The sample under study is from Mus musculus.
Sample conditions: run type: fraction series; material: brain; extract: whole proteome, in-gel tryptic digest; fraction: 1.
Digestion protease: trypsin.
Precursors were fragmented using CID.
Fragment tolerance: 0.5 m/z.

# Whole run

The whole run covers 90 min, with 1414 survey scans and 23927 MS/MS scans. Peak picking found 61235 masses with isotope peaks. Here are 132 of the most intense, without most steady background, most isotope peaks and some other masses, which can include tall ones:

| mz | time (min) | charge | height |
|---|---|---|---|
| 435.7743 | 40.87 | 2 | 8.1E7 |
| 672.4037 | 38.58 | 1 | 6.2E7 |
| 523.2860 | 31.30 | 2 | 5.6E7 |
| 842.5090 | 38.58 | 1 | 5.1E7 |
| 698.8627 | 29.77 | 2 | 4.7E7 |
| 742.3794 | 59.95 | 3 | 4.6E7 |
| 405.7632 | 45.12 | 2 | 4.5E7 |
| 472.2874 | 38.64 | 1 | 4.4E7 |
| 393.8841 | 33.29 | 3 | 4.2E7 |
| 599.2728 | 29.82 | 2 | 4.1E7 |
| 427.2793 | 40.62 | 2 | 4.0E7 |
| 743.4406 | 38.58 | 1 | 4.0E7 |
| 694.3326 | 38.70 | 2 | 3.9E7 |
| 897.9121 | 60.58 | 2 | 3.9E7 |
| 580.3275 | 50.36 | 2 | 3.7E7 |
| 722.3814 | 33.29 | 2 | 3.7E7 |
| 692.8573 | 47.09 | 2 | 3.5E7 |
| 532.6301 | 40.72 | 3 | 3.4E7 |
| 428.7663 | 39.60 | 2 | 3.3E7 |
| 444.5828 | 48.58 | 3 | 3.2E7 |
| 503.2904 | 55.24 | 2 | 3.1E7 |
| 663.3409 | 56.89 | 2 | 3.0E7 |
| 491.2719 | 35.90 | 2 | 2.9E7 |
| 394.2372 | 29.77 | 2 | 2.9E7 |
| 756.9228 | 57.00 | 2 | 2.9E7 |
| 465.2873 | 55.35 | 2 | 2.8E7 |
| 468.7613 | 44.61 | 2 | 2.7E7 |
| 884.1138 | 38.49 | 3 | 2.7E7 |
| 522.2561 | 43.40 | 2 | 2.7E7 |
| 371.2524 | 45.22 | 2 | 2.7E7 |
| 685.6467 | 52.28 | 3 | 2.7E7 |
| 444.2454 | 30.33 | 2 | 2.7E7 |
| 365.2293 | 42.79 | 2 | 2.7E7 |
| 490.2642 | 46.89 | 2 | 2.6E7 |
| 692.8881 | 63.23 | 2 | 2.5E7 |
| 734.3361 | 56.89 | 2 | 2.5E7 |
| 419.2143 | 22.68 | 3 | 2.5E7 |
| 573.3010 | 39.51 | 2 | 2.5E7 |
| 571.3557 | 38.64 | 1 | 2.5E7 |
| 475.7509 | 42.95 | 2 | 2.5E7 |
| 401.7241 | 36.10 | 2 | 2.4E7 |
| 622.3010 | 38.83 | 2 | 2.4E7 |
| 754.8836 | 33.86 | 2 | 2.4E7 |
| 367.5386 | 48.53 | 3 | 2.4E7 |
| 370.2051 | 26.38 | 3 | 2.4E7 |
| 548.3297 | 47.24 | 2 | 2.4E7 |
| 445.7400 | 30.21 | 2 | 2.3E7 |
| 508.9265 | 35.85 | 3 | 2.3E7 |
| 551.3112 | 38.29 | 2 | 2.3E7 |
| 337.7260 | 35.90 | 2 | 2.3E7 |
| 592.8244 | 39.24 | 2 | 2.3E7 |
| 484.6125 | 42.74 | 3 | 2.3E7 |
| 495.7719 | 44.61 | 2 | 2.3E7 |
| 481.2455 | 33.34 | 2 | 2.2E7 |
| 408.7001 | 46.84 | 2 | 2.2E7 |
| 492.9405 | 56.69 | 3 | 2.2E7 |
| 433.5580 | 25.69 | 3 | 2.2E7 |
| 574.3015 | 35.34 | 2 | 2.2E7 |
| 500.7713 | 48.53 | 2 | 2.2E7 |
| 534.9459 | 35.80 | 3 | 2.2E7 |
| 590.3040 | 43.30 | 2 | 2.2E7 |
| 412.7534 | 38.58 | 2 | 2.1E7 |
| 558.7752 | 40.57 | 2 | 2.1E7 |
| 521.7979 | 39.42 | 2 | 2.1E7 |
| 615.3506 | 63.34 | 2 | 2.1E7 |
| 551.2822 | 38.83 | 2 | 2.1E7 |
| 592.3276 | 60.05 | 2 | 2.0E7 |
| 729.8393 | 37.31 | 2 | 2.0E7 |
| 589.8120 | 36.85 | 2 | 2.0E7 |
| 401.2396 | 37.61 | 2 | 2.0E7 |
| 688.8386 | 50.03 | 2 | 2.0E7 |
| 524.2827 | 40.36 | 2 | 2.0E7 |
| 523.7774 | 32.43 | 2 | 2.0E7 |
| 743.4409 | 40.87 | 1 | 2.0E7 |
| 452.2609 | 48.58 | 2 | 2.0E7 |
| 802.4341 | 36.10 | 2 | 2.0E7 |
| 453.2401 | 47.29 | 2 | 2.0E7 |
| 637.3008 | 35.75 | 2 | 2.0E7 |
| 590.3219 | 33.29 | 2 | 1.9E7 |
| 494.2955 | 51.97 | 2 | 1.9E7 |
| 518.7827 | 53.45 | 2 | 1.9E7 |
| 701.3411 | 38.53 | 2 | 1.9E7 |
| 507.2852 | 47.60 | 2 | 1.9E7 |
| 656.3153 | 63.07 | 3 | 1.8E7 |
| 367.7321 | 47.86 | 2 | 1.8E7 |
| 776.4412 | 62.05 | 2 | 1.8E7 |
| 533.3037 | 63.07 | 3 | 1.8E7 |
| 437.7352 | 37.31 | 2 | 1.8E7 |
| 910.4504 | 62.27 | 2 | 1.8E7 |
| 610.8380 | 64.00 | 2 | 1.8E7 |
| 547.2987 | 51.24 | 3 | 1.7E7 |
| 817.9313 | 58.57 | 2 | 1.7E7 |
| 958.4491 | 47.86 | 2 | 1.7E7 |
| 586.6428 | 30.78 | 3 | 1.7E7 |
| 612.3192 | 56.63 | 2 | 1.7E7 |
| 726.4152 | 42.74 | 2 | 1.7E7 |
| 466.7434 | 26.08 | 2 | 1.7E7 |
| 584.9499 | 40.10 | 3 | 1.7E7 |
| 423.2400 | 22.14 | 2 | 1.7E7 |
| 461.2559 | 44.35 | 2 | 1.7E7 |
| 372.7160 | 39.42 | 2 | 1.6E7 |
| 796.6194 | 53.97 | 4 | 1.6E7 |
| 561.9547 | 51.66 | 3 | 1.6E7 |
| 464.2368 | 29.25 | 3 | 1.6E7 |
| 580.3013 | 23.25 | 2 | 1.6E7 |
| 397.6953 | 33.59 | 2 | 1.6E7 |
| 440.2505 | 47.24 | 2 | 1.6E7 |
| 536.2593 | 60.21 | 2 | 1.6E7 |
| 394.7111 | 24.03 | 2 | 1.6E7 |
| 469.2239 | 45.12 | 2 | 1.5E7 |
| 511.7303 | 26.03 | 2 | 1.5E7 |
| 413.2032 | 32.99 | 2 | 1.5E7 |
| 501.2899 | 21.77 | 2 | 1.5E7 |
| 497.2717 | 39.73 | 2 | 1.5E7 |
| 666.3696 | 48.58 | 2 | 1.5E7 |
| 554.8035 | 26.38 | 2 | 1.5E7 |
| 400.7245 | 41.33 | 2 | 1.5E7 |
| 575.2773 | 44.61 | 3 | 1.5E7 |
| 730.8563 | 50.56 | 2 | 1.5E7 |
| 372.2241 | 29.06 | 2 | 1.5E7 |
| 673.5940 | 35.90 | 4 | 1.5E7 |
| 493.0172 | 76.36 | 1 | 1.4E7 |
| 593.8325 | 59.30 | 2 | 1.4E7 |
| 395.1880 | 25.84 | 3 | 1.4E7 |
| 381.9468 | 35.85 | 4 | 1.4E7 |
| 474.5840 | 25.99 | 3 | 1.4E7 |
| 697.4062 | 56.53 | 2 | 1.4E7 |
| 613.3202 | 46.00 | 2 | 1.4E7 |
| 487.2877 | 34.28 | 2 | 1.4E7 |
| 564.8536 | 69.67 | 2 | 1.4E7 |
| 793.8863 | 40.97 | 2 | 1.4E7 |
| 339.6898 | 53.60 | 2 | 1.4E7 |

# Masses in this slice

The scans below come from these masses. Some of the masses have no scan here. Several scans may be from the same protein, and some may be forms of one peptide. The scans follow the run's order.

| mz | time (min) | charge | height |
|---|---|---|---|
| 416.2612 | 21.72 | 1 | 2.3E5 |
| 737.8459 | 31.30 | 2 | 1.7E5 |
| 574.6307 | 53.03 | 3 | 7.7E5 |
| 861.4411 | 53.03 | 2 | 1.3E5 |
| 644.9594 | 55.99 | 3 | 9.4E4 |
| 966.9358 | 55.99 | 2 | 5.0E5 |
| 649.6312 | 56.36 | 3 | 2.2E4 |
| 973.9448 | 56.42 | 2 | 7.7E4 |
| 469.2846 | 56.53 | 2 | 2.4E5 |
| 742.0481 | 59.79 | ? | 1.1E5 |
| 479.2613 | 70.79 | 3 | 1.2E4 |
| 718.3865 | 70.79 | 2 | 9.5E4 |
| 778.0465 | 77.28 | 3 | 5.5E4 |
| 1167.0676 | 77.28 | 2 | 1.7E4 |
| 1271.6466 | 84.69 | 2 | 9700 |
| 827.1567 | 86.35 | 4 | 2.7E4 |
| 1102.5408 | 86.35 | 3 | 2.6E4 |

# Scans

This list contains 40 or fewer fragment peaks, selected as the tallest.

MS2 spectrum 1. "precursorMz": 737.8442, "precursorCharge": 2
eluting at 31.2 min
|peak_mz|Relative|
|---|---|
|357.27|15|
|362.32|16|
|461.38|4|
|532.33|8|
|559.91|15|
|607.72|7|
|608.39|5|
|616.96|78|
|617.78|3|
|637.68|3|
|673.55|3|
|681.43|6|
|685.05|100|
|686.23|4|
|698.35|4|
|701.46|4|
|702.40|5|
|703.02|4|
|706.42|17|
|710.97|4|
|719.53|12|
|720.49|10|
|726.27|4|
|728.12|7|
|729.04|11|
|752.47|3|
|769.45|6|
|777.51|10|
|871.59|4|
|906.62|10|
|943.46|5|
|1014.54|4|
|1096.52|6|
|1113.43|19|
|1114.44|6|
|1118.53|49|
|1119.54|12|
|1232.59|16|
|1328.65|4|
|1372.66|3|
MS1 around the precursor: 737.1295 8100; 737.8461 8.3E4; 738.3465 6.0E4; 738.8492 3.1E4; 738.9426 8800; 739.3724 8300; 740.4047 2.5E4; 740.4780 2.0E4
Peak annotations:
m/z 362.32: y3 +SQK
m/z 461.38: y4 +V
m/z 532.33: y5 +A
m/z 706.42: y6 +C[+71.0371]
m/z 777.51: y7 +A
m/z 906.62: y8 +E
m/z 1118.53: y10 +PD
m/z 559.91: y10(2+)
m/z 1232.59: y11 +N
m/z 616.96: y11(2+)
m/z 357.27: b3 +LEN
m/z 698.35: b6 +PDE
m/z 769.45: b7 +A
m/z 943.46: b8 +C[+71.0371]
m/z 1014.54: b9 +A
m/z 1113.43: b10 +V
m/z 1328.65: b12 +SQ
m/z 752.47: b7-17
m/z 1096.52: b10-17
m/z 729.04: precursor-18(2+)
m/z 1114.44: b10 13C
m/z 1119.54: y10 13C
Call: LENPDEAC[+71.0371]AVSQK, 90%
Source protein: E3 ubiquitin-protein ligase UBR4 (Ubr4, A2AN08)

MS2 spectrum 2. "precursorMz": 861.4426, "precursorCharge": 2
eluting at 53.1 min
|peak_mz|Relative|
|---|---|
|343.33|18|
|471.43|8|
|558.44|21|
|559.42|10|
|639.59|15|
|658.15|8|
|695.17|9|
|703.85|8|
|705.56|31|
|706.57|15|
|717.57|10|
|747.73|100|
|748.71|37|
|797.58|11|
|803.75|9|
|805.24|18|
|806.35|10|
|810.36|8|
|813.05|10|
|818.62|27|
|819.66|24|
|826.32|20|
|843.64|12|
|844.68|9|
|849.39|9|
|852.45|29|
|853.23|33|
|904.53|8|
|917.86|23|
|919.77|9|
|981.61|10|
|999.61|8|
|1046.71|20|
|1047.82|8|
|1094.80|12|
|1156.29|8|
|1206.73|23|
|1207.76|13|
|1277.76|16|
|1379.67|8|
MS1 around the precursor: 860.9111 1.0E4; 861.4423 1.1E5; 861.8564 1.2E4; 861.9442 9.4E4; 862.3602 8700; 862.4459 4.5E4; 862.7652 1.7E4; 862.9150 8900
Peak annotations:
m/z 343.33: y3 +PVK
m/z 471.43: y4 +K
m/z 558.44: y5 +S
m/z 705.56: y6 +F
m/z 818.62: y7 +L
m/z 1046.71: y9 +EV
m/z 1206.73: y10 +C[+57.0215]
m/z 1277.76: y11 +A
m/z 639.59: y11(2+)
m/z 703.85: y12(2+) +E
m/z 747.73: y13(2+) +S
m/z 904.53: b8
m/z 1379.67: b12
m/z 999.61: b9-18
m/z 805.24: b7 or y14(2+)
m/z 852.45: precursor-18(2+)
m/z 559.42: y5 13C
m/z 706.57: y6 13C
m/z 1047.82: y9 13C
m/z 1207.76: y10 13C
Call: LDSEAC[+57.0215]EVLFSKPVK, 99%
Source protein: E3 ubiquitin-protein ligase UBR4 (Ubr4, A2AN08)

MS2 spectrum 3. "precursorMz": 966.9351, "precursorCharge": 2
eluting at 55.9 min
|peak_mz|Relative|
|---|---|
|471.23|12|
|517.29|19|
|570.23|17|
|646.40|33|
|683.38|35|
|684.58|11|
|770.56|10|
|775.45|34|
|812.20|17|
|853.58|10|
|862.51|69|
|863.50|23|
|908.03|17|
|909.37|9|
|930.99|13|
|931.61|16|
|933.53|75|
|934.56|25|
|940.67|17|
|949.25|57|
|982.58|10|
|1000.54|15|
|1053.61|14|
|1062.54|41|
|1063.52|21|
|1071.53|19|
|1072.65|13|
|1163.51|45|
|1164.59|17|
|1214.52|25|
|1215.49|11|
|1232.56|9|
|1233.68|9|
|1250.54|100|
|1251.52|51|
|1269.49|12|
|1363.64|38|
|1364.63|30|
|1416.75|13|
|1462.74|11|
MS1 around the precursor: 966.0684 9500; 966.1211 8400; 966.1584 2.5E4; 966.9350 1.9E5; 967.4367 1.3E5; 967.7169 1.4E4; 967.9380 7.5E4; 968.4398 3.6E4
Peak annotations:
m/z 517.29: y4
m/z 646.40: y5 +E
m/z 775.45: y6 +E
m/z 862.51: y7 +S
m/z 933.53: y8 +A
m/z 1062.54: y9 +E
m/z 1163.51: y10 +T
m/z 1250.54: y11 +S
m/z 1363.64: y12 +L
m/z 1462.74: y13 +V
m/z 812.20: y14(2+) +C[+57.0215]
m/z 471.23: b3 +FYC[+57.0215]
m/z 570.23: b4 +V
m/z 683.38: b5 +L
m/z 770.56: b6 +S
m/z 1000.54: b8 +TE
m/z 1071.53: b9 +A
m/z 1416.75: b12 +SEE
m/z 1232.56: y11-18
m/z 853.58: b7-18
m/z 982.58: b8-18
m/z 1053.61: b9-18
m/z 863.50: y7 13C
m/z 934.56: y8 13C
m/z 1063.52: y9 13C
m/z 1072.65: b9 13C
m/z 1164.59: y10 13C
m/z 1251.52: y11 13C
m/z 1364.63: y12 13C
Call: FYC[+57.0215]VLSTEASEEDLNR, 99%
Source protein: E3 ubiquitin-protein ligase UBR4 (Ubr4, A2AN08)

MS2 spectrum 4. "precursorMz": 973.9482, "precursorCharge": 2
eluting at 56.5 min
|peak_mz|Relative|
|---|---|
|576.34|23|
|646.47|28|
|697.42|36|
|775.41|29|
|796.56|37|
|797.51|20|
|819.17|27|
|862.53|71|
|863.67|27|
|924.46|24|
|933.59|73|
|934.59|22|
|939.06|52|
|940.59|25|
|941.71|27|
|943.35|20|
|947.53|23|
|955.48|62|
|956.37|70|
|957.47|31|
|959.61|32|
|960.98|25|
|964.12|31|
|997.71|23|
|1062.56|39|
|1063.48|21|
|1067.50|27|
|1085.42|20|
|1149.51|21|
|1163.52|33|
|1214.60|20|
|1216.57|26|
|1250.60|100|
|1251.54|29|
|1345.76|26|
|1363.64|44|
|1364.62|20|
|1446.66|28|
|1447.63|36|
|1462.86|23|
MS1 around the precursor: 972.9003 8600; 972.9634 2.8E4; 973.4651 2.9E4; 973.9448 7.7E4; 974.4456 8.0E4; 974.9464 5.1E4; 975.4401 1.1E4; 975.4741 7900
Compared with scan 3, this peptide measures about 14.03 Da heavier. Shared peaks include scan 3's y6, y7, y8, y9, y10, y11, y12 and y13. Shifted by that mass, divided by the ion's charge: scan 3's b5 to 697.42, b9 to 1085.42, y14(2+) to 819.17.
Peak annotations:
m/z 646.47: y5
m/z 775.41: y6 +E
m/z 862.53: y7 +S
m/z 933.59: y8 +A
m/z 1062.56: y9 +E
m/z 1163.52: y10 +T
m/z 1250.60: y11 +S
m/z 1363.64: y12 +L
m/z 1462.86: y13 +V
m/z 819.17: y14(2+) +C[+71.0371]
m/z 697.42: b5
m/z 1085.42: b9
m/z 1345.76: y12-18
m/z 1067.50: b9-18
m/z 863.67: y7 13C
m/z 934.59: y8 13C
m/z 1063.48: y9 13C
m/z 1251.54: y11 13C
m/z 1364.62: y12 13C
Call: FYC[+71.0371]VLSTEASEEDLNR, 90%
Source protein: E3 ubiquitin-protein ligase UBR4 (Ubr4, A2AN08)

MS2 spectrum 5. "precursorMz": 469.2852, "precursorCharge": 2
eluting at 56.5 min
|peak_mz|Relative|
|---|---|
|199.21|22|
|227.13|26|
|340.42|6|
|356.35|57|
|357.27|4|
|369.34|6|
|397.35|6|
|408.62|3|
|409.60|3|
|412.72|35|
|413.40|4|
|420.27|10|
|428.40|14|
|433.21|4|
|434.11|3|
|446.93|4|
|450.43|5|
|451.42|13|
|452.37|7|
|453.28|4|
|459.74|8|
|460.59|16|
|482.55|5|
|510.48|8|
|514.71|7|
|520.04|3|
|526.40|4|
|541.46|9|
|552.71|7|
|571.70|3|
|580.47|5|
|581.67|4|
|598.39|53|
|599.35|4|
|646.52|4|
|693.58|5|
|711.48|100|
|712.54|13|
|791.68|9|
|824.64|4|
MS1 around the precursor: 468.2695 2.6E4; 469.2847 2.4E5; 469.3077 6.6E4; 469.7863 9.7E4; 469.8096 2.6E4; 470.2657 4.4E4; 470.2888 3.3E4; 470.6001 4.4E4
Peak annotations:
m/z 598.39: y4
m/z 711.48: y5 +I
m/z 356.35: y5(2+)
m/z 824.64: y6 +L
m/z 412.72: y6(2+)
m/z 227.13: b2 +LL
m/z 340.42: b3 +I
m/z 526.40: b4 +W
m/z 791.68: b6 +QH
m/z 199.21: a2
m/z 460.59: precursor-18(2+)
m/z 599.35: y4 13C
m/z 712.54: y5 13C
Call: LLIWQHK, 99%
Source protein: E3 ubiquitin-protein ligase UBR4 (Ubr4, A2AN08)

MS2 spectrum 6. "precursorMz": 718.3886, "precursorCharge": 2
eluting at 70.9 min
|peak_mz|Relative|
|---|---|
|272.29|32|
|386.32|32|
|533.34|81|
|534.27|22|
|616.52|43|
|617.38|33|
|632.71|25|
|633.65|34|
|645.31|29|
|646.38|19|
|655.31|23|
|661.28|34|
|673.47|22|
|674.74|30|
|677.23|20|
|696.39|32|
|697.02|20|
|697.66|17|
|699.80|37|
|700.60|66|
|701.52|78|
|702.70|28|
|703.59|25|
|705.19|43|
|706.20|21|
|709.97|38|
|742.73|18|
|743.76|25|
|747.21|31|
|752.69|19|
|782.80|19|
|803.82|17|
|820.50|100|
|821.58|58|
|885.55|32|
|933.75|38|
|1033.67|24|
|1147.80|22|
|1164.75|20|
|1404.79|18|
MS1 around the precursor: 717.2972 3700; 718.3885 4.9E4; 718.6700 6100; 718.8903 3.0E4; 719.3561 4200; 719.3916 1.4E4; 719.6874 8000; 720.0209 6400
Peak annotations:
m/z 272.29: y2 +PR
m/z 386.32: y3 +N
m/z 533.34: y4 +F
m/z 632.71: y5 +V
m/z 820.50: y7 +TS
m/z 933.75: y8 +L
m/z 645.31: y11(2+) +LNQ
m/z 616.52: b5
m/z 1164.75: b10
m/z 885.55: b8-18
m/z 1033.67: b9-17
m/z 1147.80: b10-17
m/z 534.27: y4 13C
m/z 821.58: y7 13C
Call: FLNQLTSVFNPR, 99%
Source protein: E3 ubiquitin-protein ligase UBR4 (Ubr4, A2AN08)

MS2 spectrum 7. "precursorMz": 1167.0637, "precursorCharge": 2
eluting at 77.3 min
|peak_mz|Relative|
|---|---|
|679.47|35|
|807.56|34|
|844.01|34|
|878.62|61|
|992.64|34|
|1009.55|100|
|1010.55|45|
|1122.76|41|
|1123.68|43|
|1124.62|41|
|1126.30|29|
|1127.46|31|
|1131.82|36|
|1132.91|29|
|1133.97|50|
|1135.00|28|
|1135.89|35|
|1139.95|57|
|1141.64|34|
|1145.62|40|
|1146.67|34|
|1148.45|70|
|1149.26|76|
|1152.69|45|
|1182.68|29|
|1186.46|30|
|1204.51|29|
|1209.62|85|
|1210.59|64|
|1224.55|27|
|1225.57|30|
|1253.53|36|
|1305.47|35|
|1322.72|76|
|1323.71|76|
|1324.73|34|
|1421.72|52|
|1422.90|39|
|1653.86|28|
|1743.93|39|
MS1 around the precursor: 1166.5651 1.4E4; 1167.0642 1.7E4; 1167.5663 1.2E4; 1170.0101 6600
Peak annotations:
m/z 679.47: y6
m/z 807.56: y7 +Q
m/z 878.62: y8 +A
m/z 1009.55: y9 +M
m/z 1122.76: y10 +I
m/z 1209.62: y11 +S
m/z 1322.72: y12 +L
m/z 1421.72: y13 +V
m/z 844.01: y16(2+) +PPA
m/z 1743.93: y17 +G
m/z 1123.68: b11
m/z 1323.71: b13 +SI
m/z 1653.86: b16 +MAQ
m/z 1182.68: a12
m/z 1324.73: b13 13C
m/z 1422.90: y13 13C
Call: GWETDGPPAVLSIMAQSTSTQR at M+1, 90%
Source protein: E3 ubiquitin-protein ligase UBR4 (Ubr4, A2AN08)

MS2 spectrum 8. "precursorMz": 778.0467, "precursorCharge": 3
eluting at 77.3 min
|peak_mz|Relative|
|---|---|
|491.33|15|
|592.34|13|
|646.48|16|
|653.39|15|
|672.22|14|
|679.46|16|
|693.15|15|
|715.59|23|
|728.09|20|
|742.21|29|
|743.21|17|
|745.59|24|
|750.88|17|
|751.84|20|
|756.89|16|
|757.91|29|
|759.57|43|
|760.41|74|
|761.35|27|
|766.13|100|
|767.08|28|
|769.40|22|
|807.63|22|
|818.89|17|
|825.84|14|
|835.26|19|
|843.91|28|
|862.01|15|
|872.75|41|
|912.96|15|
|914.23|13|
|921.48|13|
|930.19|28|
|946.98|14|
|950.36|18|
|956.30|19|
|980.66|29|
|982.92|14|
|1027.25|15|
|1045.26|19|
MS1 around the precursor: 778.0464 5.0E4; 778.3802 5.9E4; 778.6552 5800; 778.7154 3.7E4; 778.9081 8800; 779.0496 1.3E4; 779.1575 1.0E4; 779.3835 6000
Peak annotations:
m/z 491.33: y4
m/z 592.34: y5 +T
m/z 679.46: y6 +S
m/z 843.91: y16(2+)
m/z 872.75: y17(2+) +G
m/z 930.19: y18(2+) +D
m/z 980.66: y19(2+) +T
m/z 1045.26: y20(2+) +E
m/z 728.09: b14(2+)
Call: GWETDGPPAVLSIMAQSTSTQR, 90%
Source protein: E3 ubiquitin-protein ligase UBR4 (Ubr4, A2AN08)

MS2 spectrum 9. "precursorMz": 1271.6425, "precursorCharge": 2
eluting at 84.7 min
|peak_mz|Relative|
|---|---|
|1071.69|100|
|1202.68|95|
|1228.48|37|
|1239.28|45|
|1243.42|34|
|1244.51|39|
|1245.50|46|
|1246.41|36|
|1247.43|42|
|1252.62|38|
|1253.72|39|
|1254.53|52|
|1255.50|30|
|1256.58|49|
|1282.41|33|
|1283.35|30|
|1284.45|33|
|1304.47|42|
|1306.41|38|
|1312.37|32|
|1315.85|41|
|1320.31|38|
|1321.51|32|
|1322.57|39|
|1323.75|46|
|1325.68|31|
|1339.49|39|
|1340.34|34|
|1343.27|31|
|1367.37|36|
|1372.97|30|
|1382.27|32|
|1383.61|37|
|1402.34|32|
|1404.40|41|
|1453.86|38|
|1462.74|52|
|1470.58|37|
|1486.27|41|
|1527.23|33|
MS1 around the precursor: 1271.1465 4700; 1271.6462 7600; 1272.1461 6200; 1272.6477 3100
Peak annotations:
m/z 1071.69: y11
m/z 1202.68: y12 +M
m/z 1315.85: y13 +I
m/z 1462.74: y14 +F
m/z 1470.58: b13
Call: FQDAVVANSFFIMPATVADATAVR at M+1, 60%
Source protein: E3 ubiquitin-protein ligase UBR4 (Ubr4, A2AN08), if the peptide is right

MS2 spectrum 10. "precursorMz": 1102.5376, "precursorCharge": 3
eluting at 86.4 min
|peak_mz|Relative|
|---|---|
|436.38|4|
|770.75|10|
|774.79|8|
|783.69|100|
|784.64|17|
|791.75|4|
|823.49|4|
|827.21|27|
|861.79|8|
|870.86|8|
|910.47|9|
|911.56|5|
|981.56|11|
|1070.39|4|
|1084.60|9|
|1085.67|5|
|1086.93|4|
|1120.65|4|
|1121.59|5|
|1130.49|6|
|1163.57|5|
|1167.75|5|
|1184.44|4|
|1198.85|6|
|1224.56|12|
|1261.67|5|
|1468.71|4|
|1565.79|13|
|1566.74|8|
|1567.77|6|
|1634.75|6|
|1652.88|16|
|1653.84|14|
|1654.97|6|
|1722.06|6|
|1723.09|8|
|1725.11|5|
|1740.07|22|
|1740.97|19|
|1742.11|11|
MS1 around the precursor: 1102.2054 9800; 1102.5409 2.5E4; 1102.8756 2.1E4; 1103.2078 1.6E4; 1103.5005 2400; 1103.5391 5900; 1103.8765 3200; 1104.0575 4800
Peak annotations:
m/z 436.38: y4
m/z 823.49: y8
m/z 910.47: y9 +S
m/z 981.56: y10 +A
m/z 1167.75: y11 +W
m/z 1224.56: y12 +G
m/z 1468.71: y14 +PF
m/z 1565.79: y15 +P
m/z 783.69: y15(2+)
m/z 1652.88: y16 +S
m/z 827.21: y16(2+)
m/z 870.86: b15(2+)
m/z 1070.39: b19(2+)
m/z 1198.85: b21(2+) +WA
m/z 1634.75: y16-18
m/z 1261.67: b23-18(2+)
m/z 911.56: y9 13C
m/z 1566.74: y15 13C
Call: APVYLFEQVQHN[+0.9840]LLSPPFGWASGSQDSSSR, 45% or APVYLFEQVQ[+0.9840]HNLLSPPFGWASGSQDSSSR, 20% or APVYLFEQ[+0.9840]VQHNLLSPPFGWASGSQDSSSR, 10%
Too few site-determining ions to place the modification firmly.
Source protein: E3 ubiquitin-protein ligase UBR4 (Ubr4, A2AN08), if the peptide is right

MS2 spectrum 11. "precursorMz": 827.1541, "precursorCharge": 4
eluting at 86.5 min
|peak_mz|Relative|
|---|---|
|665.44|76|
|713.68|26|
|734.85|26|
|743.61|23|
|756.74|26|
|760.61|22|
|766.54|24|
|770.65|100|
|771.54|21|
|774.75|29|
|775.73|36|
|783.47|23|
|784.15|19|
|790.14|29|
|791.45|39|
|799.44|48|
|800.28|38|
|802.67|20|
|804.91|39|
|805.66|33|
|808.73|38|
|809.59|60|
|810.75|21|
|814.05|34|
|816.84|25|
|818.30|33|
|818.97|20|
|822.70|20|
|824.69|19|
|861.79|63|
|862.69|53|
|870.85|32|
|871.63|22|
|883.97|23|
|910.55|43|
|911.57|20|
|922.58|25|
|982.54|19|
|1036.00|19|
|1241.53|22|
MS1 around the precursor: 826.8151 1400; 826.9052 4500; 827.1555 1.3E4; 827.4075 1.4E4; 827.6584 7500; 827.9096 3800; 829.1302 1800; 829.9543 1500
Peak annotations:
m/z 766.54: y7
m/z 910.55: y9 +SG
m/z 734.85: y14(2+)
m/z 783.47: y15(2+) +P
m/z 770.65: b13(2+)
m/z 870.85: b15(2+) +LS
m/z 1241.53: b22(2+)
m/z 822.70: precursor-18(4+)
m/z 911.57: y9 13C
Call: APVYLFEQVQHNLLSPPFGWASGSQDSSSR at M+1, 50% or APVYLFEQVQHN[+0.9840]LLSPPFGWASGSQDSSSR, 15%
Deamidation and a 13C precursor both add about 1 Da.
Source protein: E3 ubiquitin-protein ligase UBR4 (Ubr4, A2AN08), if the peptide is right

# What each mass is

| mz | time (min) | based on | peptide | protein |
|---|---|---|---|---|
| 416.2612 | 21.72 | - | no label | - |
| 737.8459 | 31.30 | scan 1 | LENPDEAC[+71.0371]AVSQK | Ubr4 |
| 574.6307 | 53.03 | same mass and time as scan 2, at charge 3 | LDSEAC[+57.0215]EVLFSKPVK | Ubr4 |
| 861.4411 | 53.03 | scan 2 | LDSEAC[+57.0215]EVLFSKPVK | Ubr4 |
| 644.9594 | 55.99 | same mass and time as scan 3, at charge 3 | FYC[+57.0215]VLSTEASEEDLNR | Ubr4 |
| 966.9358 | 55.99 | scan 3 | FYC[+57.0215]VLSTEASEEDLNR | Ubr4 |
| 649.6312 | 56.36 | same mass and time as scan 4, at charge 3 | FYC[+71.0371]VLSTEASEEDLNR | Ubr4 |
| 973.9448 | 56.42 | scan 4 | FYC[+71.0371]VLSTEASEEDLNR | Ubr4 |
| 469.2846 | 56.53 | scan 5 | LLIWQHK | Ubr4 |
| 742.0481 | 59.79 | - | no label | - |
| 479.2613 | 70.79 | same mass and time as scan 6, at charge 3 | FLNQLTSVFNPR | Ubr4 |
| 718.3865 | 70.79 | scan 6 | FLNQLTSVFNPR | Ubr4 |
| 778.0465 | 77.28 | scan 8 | GWETDGPPAVLSIMAQSTSTQR | Ubr4 |
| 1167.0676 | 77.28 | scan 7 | GWETDGPPAVLSIMAQSTSTQR at M+1 | Ubr4 |
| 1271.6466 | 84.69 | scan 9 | FQDAVVANSFFIMPATVADATAVR at M+1 (uncertain) | Ubr4, if the peptide is right |
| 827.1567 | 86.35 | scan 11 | APVYLFEQVQHNLLSPPFGWASGSQDSSSR at M+1 (uncertain) | Ubr4, if the peptide is right |
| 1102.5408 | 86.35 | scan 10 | APVYLFEQVQHN[+0.9840]LLSPPFGWASGSQDSSSR (only a guess) | Ubr4, if the peptide is right |

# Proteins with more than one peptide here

- Scans 1, 2, 3, 4, 5, 6, 7 and 8: 6 peptides of E3 ubiquitin-protein ligase UBR4 (Ubr4, A2AN08). These scans cover residues 115-127, 193-204, 499-520, 761-767 and 932-962 of its 5180 residues. Scans 9, 10 and 11 may belong here too.